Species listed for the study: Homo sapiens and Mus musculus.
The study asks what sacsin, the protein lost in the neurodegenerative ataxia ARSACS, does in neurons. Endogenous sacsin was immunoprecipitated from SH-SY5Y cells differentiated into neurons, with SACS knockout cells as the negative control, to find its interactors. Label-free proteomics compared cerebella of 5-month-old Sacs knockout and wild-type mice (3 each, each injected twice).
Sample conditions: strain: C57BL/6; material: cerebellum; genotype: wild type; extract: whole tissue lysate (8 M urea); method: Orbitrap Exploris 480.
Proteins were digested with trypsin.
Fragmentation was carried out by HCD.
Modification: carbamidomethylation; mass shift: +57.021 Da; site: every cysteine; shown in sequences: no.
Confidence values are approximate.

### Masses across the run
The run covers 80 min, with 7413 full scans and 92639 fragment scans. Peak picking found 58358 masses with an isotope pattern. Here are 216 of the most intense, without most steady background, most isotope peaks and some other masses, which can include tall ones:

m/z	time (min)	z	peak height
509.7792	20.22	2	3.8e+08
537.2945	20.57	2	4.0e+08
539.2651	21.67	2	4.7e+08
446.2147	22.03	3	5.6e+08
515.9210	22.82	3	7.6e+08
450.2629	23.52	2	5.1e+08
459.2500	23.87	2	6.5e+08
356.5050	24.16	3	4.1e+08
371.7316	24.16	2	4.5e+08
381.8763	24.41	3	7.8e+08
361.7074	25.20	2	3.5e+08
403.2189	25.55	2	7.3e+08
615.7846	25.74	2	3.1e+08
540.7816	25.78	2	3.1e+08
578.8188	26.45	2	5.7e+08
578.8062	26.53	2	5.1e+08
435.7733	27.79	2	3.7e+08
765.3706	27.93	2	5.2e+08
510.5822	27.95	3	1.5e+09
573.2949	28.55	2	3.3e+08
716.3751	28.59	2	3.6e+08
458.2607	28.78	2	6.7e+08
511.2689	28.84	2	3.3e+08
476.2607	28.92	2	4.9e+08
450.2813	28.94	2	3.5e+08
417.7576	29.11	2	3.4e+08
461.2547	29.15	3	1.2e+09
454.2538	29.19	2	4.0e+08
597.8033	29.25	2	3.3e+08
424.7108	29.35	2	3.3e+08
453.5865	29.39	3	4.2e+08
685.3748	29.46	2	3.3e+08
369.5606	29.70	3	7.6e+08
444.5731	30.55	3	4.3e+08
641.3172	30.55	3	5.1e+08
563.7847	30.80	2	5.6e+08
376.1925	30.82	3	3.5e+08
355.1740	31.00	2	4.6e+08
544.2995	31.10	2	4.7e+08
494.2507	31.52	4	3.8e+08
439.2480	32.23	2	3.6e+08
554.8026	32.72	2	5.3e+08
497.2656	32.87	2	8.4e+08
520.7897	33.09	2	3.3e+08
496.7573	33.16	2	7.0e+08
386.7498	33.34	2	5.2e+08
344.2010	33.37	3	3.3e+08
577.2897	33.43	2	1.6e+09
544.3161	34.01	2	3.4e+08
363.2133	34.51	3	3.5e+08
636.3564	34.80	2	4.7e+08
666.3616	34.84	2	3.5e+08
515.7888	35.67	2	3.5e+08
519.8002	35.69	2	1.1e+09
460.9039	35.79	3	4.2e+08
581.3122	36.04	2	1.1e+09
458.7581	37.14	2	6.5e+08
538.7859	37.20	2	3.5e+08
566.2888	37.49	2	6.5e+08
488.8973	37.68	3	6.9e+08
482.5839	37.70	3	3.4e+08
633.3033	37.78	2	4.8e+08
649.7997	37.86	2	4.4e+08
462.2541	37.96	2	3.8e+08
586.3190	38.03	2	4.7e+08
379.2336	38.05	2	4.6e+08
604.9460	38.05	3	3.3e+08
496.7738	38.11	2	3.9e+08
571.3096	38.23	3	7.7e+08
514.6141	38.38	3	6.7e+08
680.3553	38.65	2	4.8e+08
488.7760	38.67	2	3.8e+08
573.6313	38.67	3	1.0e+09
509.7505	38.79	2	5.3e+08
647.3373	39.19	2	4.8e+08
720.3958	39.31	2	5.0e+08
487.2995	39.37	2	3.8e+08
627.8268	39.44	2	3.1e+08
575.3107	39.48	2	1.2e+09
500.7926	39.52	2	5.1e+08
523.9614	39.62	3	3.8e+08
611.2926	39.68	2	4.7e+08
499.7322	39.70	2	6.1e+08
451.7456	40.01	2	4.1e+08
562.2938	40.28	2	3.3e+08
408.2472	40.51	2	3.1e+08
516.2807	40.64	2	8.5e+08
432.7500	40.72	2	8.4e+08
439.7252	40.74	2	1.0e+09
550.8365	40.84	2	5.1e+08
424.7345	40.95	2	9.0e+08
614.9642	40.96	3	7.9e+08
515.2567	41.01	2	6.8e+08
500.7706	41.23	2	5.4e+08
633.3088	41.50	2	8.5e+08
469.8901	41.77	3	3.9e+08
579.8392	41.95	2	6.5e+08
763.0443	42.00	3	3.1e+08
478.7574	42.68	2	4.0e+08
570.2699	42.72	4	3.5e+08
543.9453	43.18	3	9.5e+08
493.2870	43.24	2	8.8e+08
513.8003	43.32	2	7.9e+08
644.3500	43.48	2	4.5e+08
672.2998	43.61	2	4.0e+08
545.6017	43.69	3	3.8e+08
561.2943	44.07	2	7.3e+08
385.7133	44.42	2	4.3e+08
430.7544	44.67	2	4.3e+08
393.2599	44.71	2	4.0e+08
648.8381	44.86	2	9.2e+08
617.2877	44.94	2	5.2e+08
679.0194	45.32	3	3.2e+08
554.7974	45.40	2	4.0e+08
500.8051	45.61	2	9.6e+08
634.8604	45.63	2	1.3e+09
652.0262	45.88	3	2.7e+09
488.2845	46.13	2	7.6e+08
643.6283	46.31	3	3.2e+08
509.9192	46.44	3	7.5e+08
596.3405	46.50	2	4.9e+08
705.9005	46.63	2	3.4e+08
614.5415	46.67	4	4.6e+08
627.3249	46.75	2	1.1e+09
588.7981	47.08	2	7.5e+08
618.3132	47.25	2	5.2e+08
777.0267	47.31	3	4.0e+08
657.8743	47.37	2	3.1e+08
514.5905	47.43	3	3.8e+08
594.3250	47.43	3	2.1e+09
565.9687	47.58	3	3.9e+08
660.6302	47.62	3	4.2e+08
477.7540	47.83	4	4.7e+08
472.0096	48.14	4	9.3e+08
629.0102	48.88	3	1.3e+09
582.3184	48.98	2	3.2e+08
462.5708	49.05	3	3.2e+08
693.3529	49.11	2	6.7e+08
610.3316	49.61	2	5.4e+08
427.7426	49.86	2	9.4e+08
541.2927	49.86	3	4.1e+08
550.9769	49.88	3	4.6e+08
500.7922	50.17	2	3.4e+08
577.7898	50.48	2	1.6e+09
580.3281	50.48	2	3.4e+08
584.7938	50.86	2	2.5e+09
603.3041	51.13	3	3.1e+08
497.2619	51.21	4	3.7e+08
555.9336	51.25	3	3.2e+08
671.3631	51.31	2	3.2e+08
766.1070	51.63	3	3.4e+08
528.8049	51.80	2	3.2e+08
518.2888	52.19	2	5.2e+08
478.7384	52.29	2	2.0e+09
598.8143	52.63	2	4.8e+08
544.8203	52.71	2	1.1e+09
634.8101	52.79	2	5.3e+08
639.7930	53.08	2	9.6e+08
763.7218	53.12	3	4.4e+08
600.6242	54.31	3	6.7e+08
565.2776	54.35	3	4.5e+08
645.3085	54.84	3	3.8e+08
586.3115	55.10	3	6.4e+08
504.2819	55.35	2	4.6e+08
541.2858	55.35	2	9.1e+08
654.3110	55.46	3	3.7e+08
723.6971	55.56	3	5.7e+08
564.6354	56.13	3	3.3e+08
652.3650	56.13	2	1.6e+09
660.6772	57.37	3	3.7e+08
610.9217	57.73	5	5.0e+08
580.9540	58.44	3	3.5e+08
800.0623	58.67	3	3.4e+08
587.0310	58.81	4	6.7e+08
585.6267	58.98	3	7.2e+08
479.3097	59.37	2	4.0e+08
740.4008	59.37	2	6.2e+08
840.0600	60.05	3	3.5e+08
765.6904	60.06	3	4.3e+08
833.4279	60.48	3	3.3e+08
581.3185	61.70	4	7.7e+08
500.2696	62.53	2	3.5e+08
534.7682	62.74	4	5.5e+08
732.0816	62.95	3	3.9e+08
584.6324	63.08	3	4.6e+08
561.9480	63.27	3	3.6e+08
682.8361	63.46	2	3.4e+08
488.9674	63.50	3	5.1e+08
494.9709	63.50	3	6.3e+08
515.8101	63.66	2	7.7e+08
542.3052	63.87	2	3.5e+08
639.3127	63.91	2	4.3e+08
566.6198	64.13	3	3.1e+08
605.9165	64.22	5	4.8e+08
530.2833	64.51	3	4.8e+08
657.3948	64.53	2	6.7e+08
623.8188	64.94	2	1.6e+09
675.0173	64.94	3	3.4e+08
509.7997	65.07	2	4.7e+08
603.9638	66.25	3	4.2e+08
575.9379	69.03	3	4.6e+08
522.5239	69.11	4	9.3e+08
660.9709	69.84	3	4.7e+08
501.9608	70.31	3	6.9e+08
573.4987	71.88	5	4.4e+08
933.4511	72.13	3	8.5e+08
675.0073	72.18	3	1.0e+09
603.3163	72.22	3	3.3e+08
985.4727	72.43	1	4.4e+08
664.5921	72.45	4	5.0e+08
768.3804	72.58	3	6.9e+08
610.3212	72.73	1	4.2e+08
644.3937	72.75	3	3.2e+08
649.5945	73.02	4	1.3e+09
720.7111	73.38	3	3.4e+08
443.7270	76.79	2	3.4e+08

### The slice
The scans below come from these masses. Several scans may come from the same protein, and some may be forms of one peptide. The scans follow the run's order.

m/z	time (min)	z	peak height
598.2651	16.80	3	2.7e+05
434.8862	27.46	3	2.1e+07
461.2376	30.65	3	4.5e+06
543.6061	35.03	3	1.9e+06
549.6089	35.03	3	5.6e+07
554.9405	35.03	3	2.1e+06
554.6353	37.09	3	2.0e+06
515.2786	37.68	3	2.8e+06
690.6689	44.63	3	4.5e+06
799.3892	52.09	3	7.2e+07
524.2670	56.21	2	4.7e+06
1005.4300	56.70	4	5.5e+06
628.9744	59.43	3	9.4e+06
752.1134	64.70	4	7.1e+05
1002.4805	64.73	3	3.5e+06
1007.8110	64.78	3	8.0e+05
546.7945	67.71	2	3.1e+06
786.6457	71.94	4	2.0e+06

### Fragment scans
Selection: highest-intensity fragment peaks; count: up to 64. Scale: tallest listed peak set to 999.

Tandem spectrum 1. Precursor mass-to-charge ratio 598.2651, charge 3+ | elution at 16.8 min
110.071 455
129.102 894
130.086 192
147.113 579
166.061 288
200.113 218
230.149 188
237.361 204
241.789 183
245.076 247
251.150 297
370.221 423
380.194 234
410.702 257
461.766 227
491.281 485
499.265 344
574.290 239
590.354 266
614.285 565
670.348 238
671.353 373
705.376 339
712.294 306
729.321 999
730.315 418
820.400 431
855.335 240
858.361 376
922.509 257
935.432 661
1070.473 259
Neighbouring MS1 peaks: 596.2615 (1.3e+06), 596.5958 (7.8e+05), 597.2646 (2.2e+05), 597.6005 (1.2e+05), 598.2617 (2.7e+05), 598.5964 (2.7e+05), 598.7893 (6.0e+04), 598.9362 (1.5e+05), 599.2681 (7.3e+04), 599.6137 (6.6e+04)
Peak labels:
ion	m/z
b6	729.321
y1-H2O	129.102
y8	935.432
y1	147.113
b5	614.285
y4	491.281
y7	820.400
b3	370.221
b7	858.361
b4	499.265
y6	705.376
y12++	712.294
y5	590.354
y7++	410.702
ED internal	245.076
b1	200.113
y1-NH3	130.086
TK internal	230.149
First choice: (+43.01)-RVAEDDEDDDVDTKK (high)

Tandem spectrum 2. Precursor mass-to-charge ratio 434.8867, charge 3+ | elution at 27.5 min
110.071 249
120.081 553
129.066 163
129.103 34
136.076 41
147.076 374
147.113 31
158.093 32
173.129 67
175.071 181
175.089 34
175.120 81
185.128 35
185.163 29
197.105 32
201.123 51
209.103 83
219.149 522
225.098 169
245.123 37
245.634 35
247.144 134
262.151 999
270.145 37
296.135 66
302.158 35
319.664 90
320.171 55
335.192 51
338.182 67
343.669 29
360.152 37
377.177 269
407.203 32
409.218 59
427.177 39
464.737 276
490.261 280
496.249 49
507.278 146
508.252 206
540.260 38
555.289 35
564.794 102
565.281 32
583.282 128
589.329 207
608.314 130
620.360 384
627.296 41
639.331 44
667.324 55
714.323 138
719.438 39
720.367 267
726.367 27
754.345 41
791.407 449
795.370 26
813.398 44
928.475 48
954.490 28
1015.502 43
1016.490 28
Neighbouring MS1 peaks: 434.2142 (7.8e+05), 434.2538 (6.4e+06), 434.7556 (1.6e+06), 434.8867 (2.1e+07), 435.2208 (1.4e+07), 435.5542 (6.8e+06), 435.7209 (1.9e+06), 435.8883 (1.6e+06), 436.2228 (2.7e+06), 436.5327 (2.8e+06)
Peak labels:
ion	m/z
y2	262.151
y7	791.407
a2	147.076
y4	490.261
y8++	464.737
y3	377.177
y6	720.367
H immonium	110.071
y5	589.329
y9++	508.252
b2	175.071
SH internal	225.098
b7	714.323
y11++	608.314
b6	583.282
y10++	564.794
HA internal	209.103
y1	175.120
SL-CO internal	173.129
LSH internal	338.182
SHA internal	296.135
LSHA internal	409.218
LSH-H2O internal	320.171
SL internal	201.123
b8	813.398
y9	1015.502
SHAM internal	427.177
y2-NH3	245.123
b3-H2O	270.145
y3-NH3	360.152
y4++	245.634
a6	555.289
b8++	407.203
y1-NH3	158.093
SH-CO internal	197.105
First choice: SSLSHAMVIDSR (very high)

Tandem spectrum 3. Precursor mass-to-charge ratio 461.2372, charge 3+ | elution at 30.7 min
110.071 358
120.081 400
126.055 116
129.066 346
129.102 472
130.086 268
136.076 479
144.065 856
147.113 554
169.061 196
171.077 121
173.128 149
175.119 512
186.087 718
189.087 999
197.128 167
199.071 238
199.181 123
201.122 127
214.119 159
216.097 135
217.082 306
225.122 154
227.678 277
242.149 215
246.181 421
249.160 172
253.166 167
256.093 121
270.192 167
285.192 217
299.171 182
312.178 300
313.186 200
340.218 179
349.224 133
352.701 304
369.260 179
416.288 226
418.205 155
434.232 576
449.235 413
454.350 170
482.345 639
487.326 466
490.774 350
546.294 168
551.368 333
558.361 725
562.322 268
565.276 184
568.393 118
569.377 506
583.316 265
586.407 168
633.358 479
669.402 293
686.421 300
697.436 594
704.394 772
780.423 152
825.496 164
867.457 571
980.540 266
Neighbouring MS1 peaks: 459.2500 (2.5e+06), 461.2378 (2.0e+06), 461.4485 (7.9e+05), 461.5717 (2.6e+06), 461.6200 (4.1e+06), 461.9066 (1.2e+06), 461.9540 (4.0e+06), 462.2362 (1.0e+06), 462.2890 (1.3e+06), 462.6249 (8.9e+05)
Peak labels:
ion	m/z
a2	189.087
y6	704.394
y7++	434.232
y7	867.457
y1	175.119
y5	633.358
Y immonium	136.076
y3	449.235
H immonium	110.071
y8++	490.774
b2	217.082
y6++	352.701
y2	312.178
y4	562.322
y8	980.540
y10++	583.316
b2-H2O	199.071
GQL internal	299.171
y9-NH3++	546.294
y3++	225.122
b3-H2O	256.093
First choice: DTGQLYAALHHR (very high)
Likely interfering peptide: IRVLSQQAAAVVK, charge 3, m/z 461.62; its peaks: y1 147.113, y2 246.181, b2 270.192, b3 369.260, y4 416.288, b4 482.345, y5 487.326, y6 558.361, b5 569.377, y7 686.421, b6 697.436, b7 825.496

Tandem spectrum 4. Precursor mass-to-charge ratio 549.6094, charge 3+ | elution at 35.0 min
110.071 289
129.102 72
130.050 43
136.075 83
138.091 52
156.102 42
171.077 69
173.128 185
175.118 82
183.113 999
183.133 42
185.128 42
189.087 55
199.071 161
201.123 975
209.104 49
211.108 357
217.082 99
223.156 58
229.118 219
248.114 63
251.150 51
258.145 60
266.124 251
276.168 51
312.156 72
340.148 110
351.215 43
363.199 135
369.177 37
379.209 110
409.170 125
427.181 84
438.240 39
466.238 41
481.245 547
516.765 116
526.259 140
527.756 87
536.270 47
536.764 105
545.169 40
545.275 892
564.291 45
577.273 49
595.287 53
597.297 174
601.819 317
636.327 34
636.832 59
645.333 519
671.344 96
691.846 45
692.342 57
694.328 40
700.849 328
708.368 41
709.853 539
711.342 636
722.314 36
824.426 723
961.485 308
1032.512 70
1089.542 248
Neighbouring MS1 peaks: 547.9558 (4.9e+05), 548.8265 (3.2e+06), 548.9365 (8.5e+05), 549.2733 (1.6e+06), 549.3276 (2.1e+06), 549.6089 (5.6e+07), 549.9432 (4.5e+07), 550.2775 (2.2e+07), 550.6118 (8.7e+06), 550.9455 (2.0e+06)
Peak labels:
ion	m/z
a2	201.123
y10++	545.275
y7	824.426
y6	711.342
y8++	481.245
y13++	709.853
y12++	645.333
b2-H2O	211.108
y13-H2O++	700.849
y11++	601.819
y8	961.485
H immonium	110.071
GAH internal	266.124
y10	1089.542
b2	229.118
y5	597.297
ES-H2O internal	199.071
y4	526.259
y3	363.199
y9++	516.765
IGAH internal	379.209
b3-H2O	340.148
y10-NH3++	536.764
ES internal	217.082
b4-H2O	427.181
Y immonium	136.075
y1	175.118
y9	1032.512
ST-H2O internal	171.077
SIG internal	258.145
HL-CO internal	223.156
ST internal	189.087
y2	276.168
HL internal	251.150
AH internal	209.104
y10-H2O++	536.270
y12-H2O++	636.327
First choice: EVESIGAHLNAYSTR (very high)

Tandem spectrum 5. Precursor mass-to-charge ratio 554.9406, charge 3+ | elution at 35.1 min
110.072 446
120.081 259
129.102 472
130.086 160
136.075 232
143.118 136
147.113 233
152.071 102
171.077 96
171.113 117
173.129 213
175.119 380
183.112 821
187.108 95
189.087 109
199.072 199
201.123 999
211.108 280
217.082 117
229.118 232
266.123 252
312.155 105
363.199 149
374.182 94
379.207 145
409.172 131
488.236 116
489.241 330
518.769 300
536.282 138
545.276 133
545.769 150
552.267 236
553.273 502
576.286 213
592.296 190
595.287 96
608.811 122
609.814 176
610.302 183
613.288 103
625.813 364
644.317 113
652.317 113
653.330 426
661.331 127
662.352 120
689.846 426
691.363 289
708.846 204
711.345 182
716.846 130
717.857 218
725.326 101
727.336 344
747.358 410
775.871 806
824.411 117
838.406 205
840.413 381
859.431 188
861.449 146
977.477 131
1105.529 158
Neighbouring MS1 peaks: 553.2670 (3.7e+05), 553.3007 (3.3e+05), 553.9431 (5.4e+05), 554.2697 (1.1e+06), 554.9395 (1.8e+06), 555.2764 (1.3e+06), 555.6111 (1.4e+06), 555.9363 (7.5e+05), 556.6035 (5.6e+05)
Peak labels: nothing assigned
First choice: unassigned

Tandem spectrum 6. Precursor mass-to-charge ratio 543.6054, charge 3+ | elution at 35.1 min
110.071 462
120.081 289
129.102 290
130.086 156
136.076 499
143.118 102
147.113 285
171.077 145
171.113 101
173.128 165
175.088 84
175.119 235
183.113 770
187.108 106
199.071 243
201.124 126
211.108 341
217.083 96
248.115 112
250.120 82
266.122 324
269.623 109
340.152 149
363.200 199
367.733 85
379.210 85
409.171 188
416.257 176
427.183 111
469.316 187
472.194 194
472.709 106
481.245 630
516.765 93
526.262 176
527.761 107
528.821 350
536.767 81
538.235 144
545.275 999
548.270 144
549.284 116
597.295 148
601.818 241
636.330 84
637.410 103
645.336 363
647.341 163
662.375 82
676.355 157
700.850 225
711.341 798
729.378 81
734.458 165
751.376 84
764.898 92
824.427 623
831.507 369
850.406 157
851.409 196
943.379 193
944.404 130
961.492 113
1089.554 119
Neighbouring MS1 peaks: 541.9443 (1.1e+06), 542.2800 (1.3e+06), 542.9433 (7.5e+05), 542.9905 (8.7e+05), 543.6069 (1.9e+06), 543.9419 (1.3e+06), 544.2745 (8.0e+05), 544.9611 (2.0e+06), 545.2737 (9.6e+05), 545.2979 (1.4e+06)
Relative to scan 4, this peptide measures about 18.01 Da lighter. The peaks in common include that scan's y6, y7, y8, y8++, y10, y10++, y11++ and y12++. Moved by the same mass: scan 4's b2 to 211.108.
Peak labels:
ion	m/z
y10++	545.275
y6	711.341
a2	183.113
y8++	481.245
y7	824.427
Y immonium	136.076
H immonium	110.071
y12++	645.336
b2	211.108
ES-H2O internal	199.071
y11++	601.818
y1	175.119
y13-H2O++	700.850
y3	363.200
b4-H2O	409.171
y4	526.262
SI-CO internal	173.128
b3	340.152
b6	597.295
SI internal	201.124
y10	1089.554
y8	961.492
b4	427.183
IG-CO internal	143.118
IG internal	171.113
ES internal	217.083
b10++	516.765
IGAH internal	379.210
y12-H2O++	636.330
y10-NH3++	536.767
First choice: (-18.01)-EVESIGAHLNAYSTR (low)

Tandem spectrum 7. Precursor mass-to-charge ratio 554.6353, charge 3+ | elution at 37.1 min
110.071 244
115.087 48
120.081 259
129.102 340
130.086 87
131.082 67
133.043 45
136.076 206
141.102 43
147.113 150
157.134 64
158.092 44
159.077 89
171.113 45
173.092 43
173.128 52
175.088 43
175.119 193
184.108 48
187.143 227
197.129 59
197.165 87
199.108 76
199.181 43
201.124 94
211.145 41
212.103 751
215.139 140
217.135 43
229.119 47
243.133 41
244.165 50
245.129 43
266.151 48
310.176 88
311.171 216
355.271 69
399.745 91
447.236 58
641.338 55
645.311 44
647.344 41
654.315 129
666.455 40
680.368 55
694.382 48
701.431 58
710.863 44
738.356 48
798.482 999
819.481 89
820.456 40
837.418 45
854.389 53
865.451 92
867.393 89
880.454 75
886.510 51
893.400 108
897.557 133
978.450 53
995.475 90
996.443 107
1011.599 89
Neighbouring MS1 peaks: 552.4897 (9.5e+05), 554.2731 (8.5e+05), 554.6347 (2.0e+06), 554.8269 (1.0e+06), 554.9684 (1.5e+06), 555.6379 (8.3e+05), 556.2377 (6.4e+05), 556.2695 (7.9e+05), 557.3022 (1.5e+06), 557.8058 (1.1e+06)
Peak labels:
ion	m/z
y1-H2O	129.102
H immonium	110.071
Y immonium	136.076
y1	147.113
y10++	654.315
y7	996.443
y6	867.393
y2	310.176
y1-NH3	130.086
b3	355.271
y3	447.236
y5	738.356
y10-H2O++	645.311
y11++	710.863
b6	666.455
First choice: KIIPTLEEYQHYK (very high)

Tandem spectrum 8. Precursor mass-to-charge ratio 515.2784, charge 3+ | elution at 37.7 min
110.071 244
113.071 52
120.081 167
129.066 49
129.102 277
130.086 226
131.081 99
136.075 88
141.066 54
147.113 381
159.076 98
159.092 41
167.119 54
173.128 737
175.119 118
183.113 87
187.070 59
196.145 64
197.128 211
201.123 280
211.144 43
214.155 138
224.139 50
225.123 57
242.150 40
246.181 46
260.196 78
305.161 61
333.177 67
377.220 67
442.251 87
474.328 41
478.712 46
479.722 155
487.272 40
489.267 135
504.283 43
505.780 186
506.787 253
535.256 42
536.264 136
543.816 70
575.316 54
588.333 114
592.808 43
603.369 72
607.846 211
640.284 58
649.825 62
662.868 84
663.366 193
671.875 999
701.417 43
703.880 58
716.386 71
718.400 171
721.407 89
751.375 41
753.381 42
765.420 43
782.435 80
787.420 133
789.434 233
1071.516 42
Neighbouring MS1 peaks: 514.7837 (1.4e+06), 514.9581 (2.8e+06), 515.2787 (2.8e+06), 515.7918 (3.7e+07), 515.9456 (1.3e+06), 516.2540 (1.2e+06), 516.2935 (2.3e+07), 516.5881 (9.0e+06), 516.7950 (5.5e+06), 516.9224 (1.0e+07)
Peak labels: nothing assigned
First choice: no confident match

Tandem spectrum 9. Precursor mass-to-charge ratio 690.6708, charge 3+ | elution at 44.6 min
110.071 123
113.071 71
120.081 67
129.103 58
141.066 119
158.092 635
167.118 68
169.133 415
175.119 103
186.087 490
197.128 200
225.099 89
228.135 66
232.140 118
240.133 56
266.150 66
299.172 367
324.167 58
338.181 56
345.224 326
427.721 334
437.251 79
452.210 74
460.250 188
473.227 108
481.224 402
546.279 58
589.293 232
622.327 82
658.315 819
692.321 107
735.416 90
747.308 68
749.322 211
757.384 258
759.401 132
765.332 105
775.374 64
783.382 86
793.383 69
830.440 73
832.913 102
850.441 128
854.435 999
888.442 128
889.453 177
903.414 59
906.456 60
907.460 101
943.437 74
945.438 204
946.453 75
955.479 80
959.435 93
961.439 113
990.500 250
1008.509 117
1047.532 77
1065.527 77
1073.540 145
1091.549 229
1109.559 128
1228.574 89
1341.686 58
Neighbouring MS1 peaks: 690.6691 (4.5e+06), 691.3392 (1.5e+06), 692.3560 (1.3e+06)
Peak labels:
ion	m/z
a2	158.092
b2	186.087
y8++	481.224
b3	299.172
y3	345.224
b10-H2O	990.500
y5	589.293
b11-H2O	1091.549
y6	749.322
y4	460.250
b9-H2O	889.453
b8	850.441
b11	1109.559
H immonium	110.071
y2	232.140
b10	1008.509
y8	961.439
y1	175.119
b9	907.460
b7	735.416
SH internal	225.099
b6	622.327
LVSH internal	437.251
y8-H2O	943.437
b11-H2O++	546.279
VSH internal	324.167
SHL internal	338.181
First choice: NALVSHLDGTTP(+15.99)VCEDIGR (moderate)

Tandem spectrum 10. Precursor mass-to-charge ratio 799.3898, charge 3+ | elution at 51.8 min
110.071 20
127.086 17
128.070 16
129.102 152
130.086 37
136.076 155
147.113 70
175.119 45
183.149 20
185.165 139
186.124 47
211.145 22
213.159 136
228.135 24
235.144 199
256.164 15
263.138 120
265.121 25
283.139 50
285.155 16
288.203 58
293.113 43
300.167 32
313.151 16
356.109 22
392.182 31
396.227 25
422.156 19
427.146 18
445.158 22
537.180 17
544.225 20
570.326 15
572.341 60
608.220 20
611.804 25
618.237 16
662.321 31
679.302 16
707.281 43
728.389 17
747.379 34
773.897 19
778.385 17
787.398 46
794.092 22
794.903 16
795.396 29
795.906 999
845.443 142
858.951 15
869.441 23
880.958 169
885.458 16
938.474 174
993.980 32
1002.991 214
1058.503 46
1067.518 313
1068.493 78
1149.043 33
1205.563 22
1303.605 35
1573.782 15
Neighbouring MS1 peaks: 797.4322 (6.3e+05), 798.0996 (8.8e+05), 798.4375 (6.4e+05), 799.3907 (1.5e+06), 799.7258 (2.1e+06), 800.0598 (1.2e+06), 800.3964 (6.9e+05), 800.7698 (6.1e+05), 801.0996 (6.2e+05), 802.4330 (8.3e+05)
Peak labels:
ion	m/z
y14++	795.906
y19++	1067.518
y18++	1002.991
a2	235.144
y17++	938.474
y16++	880.958
Y immonium	136.076
y15++	845.443
b2	263.138
y2	288.203
y14-NH3++	787.398
y19-H2O++	1058.503
y1	175.119
b6	707.281
YE internal	293.113
y13++	747.379
y20++	1149.043
y18-H2O++	993.980
b3	392.182
y11++	662.321
y10++	611.804
y10-NH3	1205.563
EEDA internal	445.158
YEE internal	422.156
YEED internal	537.180
b5-H2O	618.237
y14-NH3	1573.782
First choice: VYEEDAVPGLTPCRFTGSEIR (very high)

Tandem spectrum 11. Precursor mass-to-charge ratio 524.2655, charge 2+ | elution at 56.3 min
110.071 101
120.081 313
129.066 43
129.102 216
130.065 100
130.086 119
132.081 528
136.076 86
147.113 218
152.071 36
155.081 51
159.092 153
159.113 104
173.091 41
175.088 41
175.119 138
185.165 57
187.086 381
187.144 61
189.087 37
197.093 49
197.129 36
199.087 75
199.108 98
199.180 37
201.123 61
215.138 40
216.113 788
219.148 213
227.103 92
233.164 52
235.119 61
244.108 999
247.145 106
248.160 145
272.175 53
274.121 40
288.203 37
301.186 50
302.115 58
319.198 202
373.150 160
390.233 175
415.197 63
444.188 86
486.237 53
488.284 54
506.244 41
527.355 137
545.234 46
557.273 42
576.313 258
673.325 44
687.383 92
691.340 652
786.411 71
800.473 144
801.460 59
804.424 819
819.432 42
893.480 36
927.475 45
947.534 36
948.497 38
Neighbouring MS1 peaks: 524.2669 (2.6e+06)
Peak labels:
ion	m/z
b2	244.108
y7	804.424
a2	216.113
y6	691.340
y5	576.313
y1	147.113
y1-H2O	129.102
y3	319.198
y4	390.233
DWA internal	373.150
W immonium	159.092
y2	248.160
y1-NH3	130.086
DWAA internal	444.188
y7-H2O	786.411
WID internal	415.197
DW internal	302.115
IDWA internal	486.237
AT-H2O internal	155.081
y3-H2O	301.186
y6-H2O	673.325
AT internal	173.091
First choice: GWIDWAATK (very high)

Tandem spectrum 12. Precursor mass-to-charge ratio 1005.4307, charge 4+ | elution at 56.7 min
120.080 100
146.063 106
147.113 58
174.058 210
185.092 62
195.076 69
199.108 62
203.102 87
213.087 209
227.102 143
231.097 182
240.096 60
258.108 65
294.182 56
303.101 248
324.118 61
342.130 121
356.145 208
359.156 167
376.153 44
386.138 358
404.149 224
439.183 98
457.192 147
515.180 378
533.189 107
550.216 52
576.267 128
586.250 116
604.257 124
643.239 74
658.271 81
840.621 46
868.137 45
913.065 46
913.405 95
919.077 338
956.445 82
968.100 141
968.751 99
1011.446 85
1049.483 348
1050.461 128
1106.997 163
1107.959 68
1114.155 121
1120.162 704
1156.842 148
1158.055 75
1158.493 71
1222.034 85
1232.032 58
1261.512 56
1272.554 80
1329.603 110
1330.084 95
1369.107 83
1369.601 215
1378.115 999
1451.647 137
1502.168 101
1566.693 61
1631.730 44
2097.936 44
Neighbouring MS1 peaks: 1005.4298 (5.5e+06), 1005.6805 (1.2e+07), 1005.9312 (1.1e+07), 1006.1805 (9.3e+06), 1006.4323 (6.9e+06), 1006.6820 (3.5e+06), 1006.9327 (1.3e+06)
Peak labels:
ion	m/z
y24++	1378.115
y29+++	1120.162
b4-H2O	515.180
b3-H2O	386.138
y24+++	919.077
b2	303.101
b3	404.149
y24-NH3++	1369.601
b1	174.058
y19++	1106.997
y25+++	968.100
y25++	1451.647
y23++	1329.603
b4	533.189
a1	146.063
y26++	1502.168
F immonium	120.080
y21++	1222.034
y8	1011.446
y24-H2O++	1369.107
y22++	1272.554
b5-H2O	643.239
y27++	1566.693
y1	147.113
y2	294.182
a3	376.153
First choice: (+42.01)-METEQPEETFPNTETNGEFGERPAEDMEEEQAFK (high)

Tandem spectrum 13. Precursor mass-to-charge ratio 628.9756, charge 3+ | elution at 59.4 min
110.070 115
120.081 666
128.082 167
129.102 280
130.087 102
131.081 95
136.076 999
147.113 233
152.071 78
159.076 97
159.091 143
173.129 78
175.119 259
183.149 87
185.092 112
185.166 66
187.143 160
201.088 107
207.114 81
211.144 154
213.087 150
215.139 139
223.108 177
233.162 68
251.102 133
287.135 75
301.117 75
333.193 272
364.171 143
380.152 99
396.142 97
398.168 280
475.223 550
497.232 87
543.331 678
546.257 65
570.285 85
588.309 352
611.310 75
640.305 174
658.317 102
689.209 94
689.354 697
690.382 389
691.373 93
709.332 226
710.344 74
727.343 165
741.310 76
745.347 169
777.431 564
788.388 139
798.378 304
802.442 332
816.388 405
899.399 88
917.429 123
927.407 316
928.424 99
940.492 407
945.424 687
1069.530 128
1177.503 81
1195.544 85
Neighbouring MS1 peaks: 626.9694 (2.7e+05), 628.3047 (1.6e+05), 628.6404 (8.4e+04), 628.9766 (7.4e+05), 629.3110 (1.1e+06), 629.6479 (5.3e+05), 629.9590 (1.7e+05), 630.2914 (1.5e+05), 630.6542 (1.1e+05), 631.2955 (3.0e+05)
Peak labels:
ion	m/z
Y immonium	136.076
b9	945.424
y4	543.331
F immonium	120.081
y6	777.431
y7	940.492
b8	816.388
b9-H2O	927.407
b8-H2O	798.378
y1-H2O	129.102
y2	333.193
y1	147.113
YS-CO internal	223.108
b6-H2O	640.305
b7	745.347
b7-H2O	727.343
PL internal	211.144
b2-H2O	213.087
b7-H2O++	364.171
W immonium	159.091
a8	788.388
YS internal	251.102
y8	1069.530
a9	917.429
AE internal	201.088
b6	658.317
y1-NH3	130.087
SA internal	159.076
SA-CO internal	131.081
PL-CO internal	183.149
b11-H2O	1177.503
First choice: ETDRGVSAEYSFPLWK (very high)

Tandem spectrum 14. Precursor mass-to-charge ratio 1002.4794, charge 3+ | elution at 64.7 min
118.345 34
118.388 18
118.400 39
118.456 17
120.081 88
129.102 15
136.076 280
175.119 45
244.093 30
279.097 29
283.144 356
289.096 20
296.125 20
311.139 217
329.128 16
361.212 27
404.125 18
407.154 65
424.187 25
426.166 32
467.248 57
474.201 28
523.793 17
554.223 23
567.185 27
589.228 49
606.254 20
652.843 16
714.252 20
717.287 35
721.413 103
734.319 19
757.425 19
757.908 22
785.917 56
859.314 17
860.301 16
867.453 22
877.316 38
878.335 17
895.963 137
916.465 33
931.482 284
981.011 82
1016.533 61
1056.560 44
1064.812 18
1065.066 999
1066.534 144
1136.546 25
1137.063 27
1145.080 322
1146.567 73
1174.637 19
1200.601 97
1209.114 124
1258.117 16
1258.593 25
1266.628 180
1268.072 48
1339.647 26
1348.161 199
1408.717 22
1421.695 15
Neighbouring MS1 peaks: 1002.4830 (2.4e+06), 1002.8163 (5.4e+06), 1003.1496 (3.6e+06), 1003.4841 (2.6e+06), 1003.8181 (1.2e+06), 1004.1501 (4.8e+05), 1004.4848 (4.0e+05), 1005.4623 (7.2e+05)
Peak labels:
ion	m/z
y19++	1065.066
a2	283.144
y20++	1145.080
y16++	931.482
Y immonium	136.076
b2	311.139
y23++	1348.161
y22++	1266.628
y15++	895.963
y21++	1209.114
y5	721.413
y21-NH3++	1200.601
F immonium	120.081
y17++	981.011
YDQ internal	407.154
y18++	1016.533
y7++	467.248
y13++	785.917
b4	589.228
y1	175.119
y19-NH3++	1056.560
b6	877.316
b5	717.287
y7-NH3	916.465
FYD internal	426.166
DQ internal	244.093
YD internal	279.097
b3	474.201
YDQC internal	567.185
y5++	361.212
y23-NH3++	1339.647
y20-NH3++	1136.546
FYDQ internal	554.223
y14++	867.453
QC internal	289.096
y9	1174.637
DQC internal	404.125
y8++	523.793
b6-H2O	859.314
CPA internal	329.128
y22-NH3++	1258.117
b6-NH3	860.301
y24++	1421.695
First choice: YFYDQCPAVAGYGPIEQLPDYNRIR (very high)

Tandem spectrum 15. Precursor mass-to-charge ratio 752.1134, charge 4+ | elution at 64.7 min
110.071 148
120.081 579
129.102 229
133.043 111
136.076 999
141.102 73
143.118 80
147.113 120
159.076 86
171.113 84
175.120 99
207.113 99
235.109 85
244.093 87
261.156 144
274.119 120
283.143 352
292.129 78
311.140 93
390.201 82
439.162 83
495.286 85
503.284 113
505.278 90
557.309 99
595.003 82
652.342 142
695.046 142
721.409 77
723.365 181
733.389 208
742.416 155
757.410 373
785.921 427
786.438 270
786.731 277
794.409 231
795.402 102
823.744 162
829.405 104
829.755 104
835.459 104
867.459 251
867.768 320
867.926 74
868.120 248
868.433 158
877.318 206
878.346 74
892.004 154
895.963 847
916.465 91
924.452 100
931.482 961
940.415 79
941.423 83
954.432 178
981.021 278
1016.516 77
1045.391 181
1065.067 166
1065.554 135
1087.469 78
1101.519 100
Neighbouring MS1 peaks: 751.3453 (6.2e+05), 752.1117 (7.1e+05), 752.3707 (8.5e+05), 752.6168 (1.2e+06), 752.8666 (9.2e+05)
Same neutral mass as scan 14, in a different charge state and at about the same time. Shared peaks include that scan's y5, y13++, y14++, y15++, y16++, y17++, y18++ and y19++.
Peak labels:
ion	m/z
Y immonium	136.076
y16++	931.482
y15++	895.963
F immonium	120.081
y13++	785.921
y12++	757.410
a2	283.143
y17++	981.021
y14++	867.459
b6	877.318
b8	1045.391
y19++	1065.067
y10++	652.342
C(cam) immonium	133.043
y1	175.120
b2	311.140
y7-NH3	916.465
y12+++	505.278
DQ internal	244.093
AV internal	171.113
AV-CO internal	143.118
AGY internal	292.129
y18++	1016.516
y5	721.409
First choice: YFYDQCPAVAGYGPIEQLPDYNRIR (very high)
Likely interfering peptide: SAYPGQITSNMFCAGYLEGGK, charge 3, m/z 751.01; its peaks: y1 147.113, b2 159.076, y3 261.156, y4 390.201, y5 503.284, y7 723.365, y8 794.409, y9 954.432

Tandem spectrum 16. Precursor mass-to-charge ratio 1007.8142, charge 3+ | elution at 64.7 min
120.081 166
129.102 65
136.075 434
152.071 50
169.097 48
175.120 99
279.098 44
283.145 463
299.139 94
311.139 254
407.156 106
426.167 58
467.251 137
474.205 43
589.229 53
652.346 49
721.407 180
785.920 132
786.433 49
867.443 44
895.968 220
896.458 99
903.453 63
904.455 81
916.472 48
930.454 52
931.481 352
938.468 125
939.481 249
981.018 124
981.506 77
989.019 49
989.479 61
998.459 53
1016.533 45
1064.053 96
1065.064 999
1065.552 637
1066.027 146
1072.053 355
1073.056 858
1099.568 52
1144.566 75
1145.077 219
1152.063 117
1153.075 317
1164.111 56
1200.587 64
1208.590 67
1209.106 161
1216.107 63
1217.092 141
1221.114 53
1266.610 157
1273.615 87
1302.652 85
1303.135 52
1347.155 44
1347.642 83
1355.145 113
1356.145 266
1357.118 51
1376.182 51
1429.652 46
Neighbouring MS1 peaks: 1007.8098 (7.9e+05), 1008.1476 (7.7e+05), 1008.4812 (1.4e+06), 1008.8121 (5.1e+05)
Against scan 15, this peptide measures about 16.00 Da heavier. The peaks in common include scan 15's y5, y10++, y13++, y14++, y15++, y16++, y17++ and y18++. Moved by the same mass, divided by the ion's charge: that scan's y19++ to 1073.056.
Peak labels:
ion	m/z
y19++	1073.056
a2	283.145
Y immonium	136.075
y16++	931.481
y20++	1153.075
y23++	1356.145
b2	311.139
y15++	895.968
y5	721.407
F immonium	120.081
y21++	1217.092
y7++	467.251
y13++	785.920
y17++	981.018
YDQ internal	407.156
y1	175.120
y19-H2O++	1064.053
y23-NH3++	1347.642
y20-NH3++	1144.566
y21-NH3++	1208.590
FYD internal	426.167
b4	589.229
y10++	652.346
y7-NH3	916.472
y18++	1016.533
y23-H2O++	1347.155
y14++	867.443
YD internal	279.098
b3	474.205
First choice: YFYDQCP(+15.99)AVAGYGPIEQLPDYNRIR (moderate)

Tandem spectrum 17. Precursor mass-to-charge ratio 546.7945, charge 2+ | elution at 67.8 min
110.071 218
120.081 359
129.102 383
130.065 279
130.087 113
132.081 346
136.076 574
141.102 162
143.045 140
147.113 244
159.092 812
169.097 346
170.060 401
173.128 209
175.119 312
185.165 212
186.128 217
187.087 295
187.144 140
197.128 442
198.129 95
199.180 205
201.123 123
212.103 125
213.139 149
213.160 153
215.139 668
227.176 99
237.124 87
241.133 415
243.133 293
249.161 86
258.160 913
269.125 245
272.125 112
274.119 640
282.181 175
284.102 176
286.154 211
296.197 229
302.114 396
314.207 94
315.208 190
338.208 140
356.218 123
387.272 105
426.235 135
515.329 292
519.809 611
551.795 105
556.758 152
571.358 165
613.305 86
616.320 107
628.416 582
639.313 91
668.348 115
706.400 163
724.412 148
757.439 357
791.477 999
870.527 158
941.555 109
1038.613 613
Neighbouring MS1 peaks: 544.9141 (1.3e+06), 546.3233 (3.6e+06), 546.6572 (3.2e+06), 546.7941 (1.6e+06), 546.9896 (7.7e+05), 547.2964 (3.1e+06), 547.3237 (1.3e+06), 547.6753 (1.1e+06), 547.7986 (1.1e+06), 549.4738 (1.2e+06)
Peak labels:
ion	m/z
y6	791.477
W immonium	159.092
a2	274.119
y5	628.416
Y immonium	136.076
b2	302.114
y1	175.119
y4	515.329
b2-H2O	284.102
y3	387.272
First choice: DWYLQLVR (very high)

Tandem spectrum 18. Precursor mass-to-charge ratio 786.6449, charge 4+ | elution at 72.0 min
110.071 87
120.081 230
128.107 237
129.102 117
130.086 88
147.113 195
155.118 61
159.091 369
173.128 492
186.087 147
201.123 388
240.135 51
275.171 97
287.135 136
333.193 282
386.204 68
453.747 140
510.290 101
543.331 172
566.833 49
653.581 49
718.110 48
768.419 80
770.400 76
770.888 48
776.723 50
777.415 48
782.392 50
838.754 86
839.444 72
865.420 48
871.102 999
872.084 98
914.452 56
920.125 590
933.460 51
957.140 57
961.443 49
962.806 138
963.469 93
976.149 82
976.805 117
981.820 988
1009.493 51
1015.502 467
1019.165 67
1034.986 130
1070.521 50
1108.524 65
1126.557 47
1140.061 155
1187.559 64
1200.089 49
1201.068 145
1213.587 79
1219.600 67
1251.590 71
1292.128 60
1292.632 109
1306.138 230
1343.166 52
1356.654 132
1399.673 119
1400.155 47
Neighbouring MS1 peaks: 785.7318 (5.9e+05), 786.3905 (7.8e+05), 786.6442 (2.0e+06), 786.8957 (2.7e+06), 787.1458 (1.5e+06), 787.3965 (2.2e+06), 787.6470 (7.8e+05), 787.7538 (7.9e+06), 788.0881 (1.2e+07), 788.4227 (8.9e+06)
Against scan 13, the neutral mass is about 1258.65 Da heavier. Recurring here: that scan's y1, y2 and y4.
Peak labels:
ion	m/z
y22+++	871.102
y25+++	981.820
y23+++	920.125
a2	173.128
y26+++	1015.502
b2	201.123
W immonium	159.091
y2	333.193
F immonium	120.081
y22++	1306.138
y1	147.113
y4	543.331
GQ internal	186.087
y24+++	962.806
TGQ internal	287.135
y1-H2O	129.102
b23-H2O++ isotope	1292.632
y1-NH3	130.086
y21+++	838.754
y13++	770.400
b4	386.204
b23-H2O++	1292.128
b3-H2O	240.135
prec-NH3++++	782.392
y20+++	776.723
First choice: VTGQFPWSSLRETDRGVSAEYSFPLWK (high)

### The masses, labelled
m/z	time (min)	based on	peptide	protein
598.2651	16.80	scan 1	(+43.01)-RVAEDDEDDDVDTKK	Ptma
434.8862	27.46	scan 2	SSLSHAMVIDSR	Samm50
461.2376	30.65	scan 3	DTGQLYAALHHR	Ranbp3
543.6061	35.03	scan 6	(-18.01)-EVESIGAHLNAYSTR (uncertain)	Uqcrc1, if the peptide is right
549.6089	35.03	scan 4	EVESIGAHLNAYSTR	Uqcrc1
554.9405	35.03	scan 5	unknown	-
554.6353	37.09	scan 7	KIIPTLEEYQHYK	a variant or close relative of Hnrnpk
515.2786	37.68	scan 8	unknown	-
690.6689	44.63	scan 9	NALVSHLDGTTP(+15.99)VCEDIGR (uncertain)	Uqcrc1, if the peptide is right
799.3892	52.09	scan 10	VYEEDAVPGLTPCRFTGSEIR	Uqcrc1
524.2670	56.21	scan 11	GWIDWAATK	Ndrg4
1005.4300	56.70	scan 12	(+42.01)-METEQPEETFPNTETNGEFGERPAEDMEEEQAFK	a variant or close relative of Hnrnpk
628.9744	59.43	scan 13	ETDRGVSAEYSFPLWK	Samm50
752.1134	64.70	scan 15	YFYDQCPAVAGYGPIEQLPDYNRIR	Uqcrc1
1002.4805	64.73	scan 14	YFYDQCPAVAGYGPIEQLPDYNRIR	Uqcrc1
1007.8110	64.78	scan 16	YFYDQCP(+15.99)AVAGYGPIEQLPDYNRIR (uncertain)	Uqcrc1, if the peptide is right
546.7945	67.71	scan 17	DWYLQLVR	Htt
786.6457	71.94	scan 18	VTGQFPWSSLRETDRGVSAEYSFPLWK	Samm50

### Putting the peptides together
- Scans 2, 13 and 18: 3 peptides of Sorting and assembly machinery component 50 homolog (Samm50, Q8BGH2). These scans cover residues 195-221 and 256-267 of its 469 residues.
- Scans 4, 10, 14 and 15: 3 peptides of Cytochrome b-c1 complex subunit 1, mitochondrial (Uqcrc1, Q9CZ13). These scans cover residues 112-126, 256-276 and 448-472 of its 480 residues. Scans 6, 9 and 16 may belong here too.
- Scans 7 and 12: 2 peptides of Heterogeneous nuclear ribonucleoprotein K (Hnrnpk, P61979) or of its close relatives.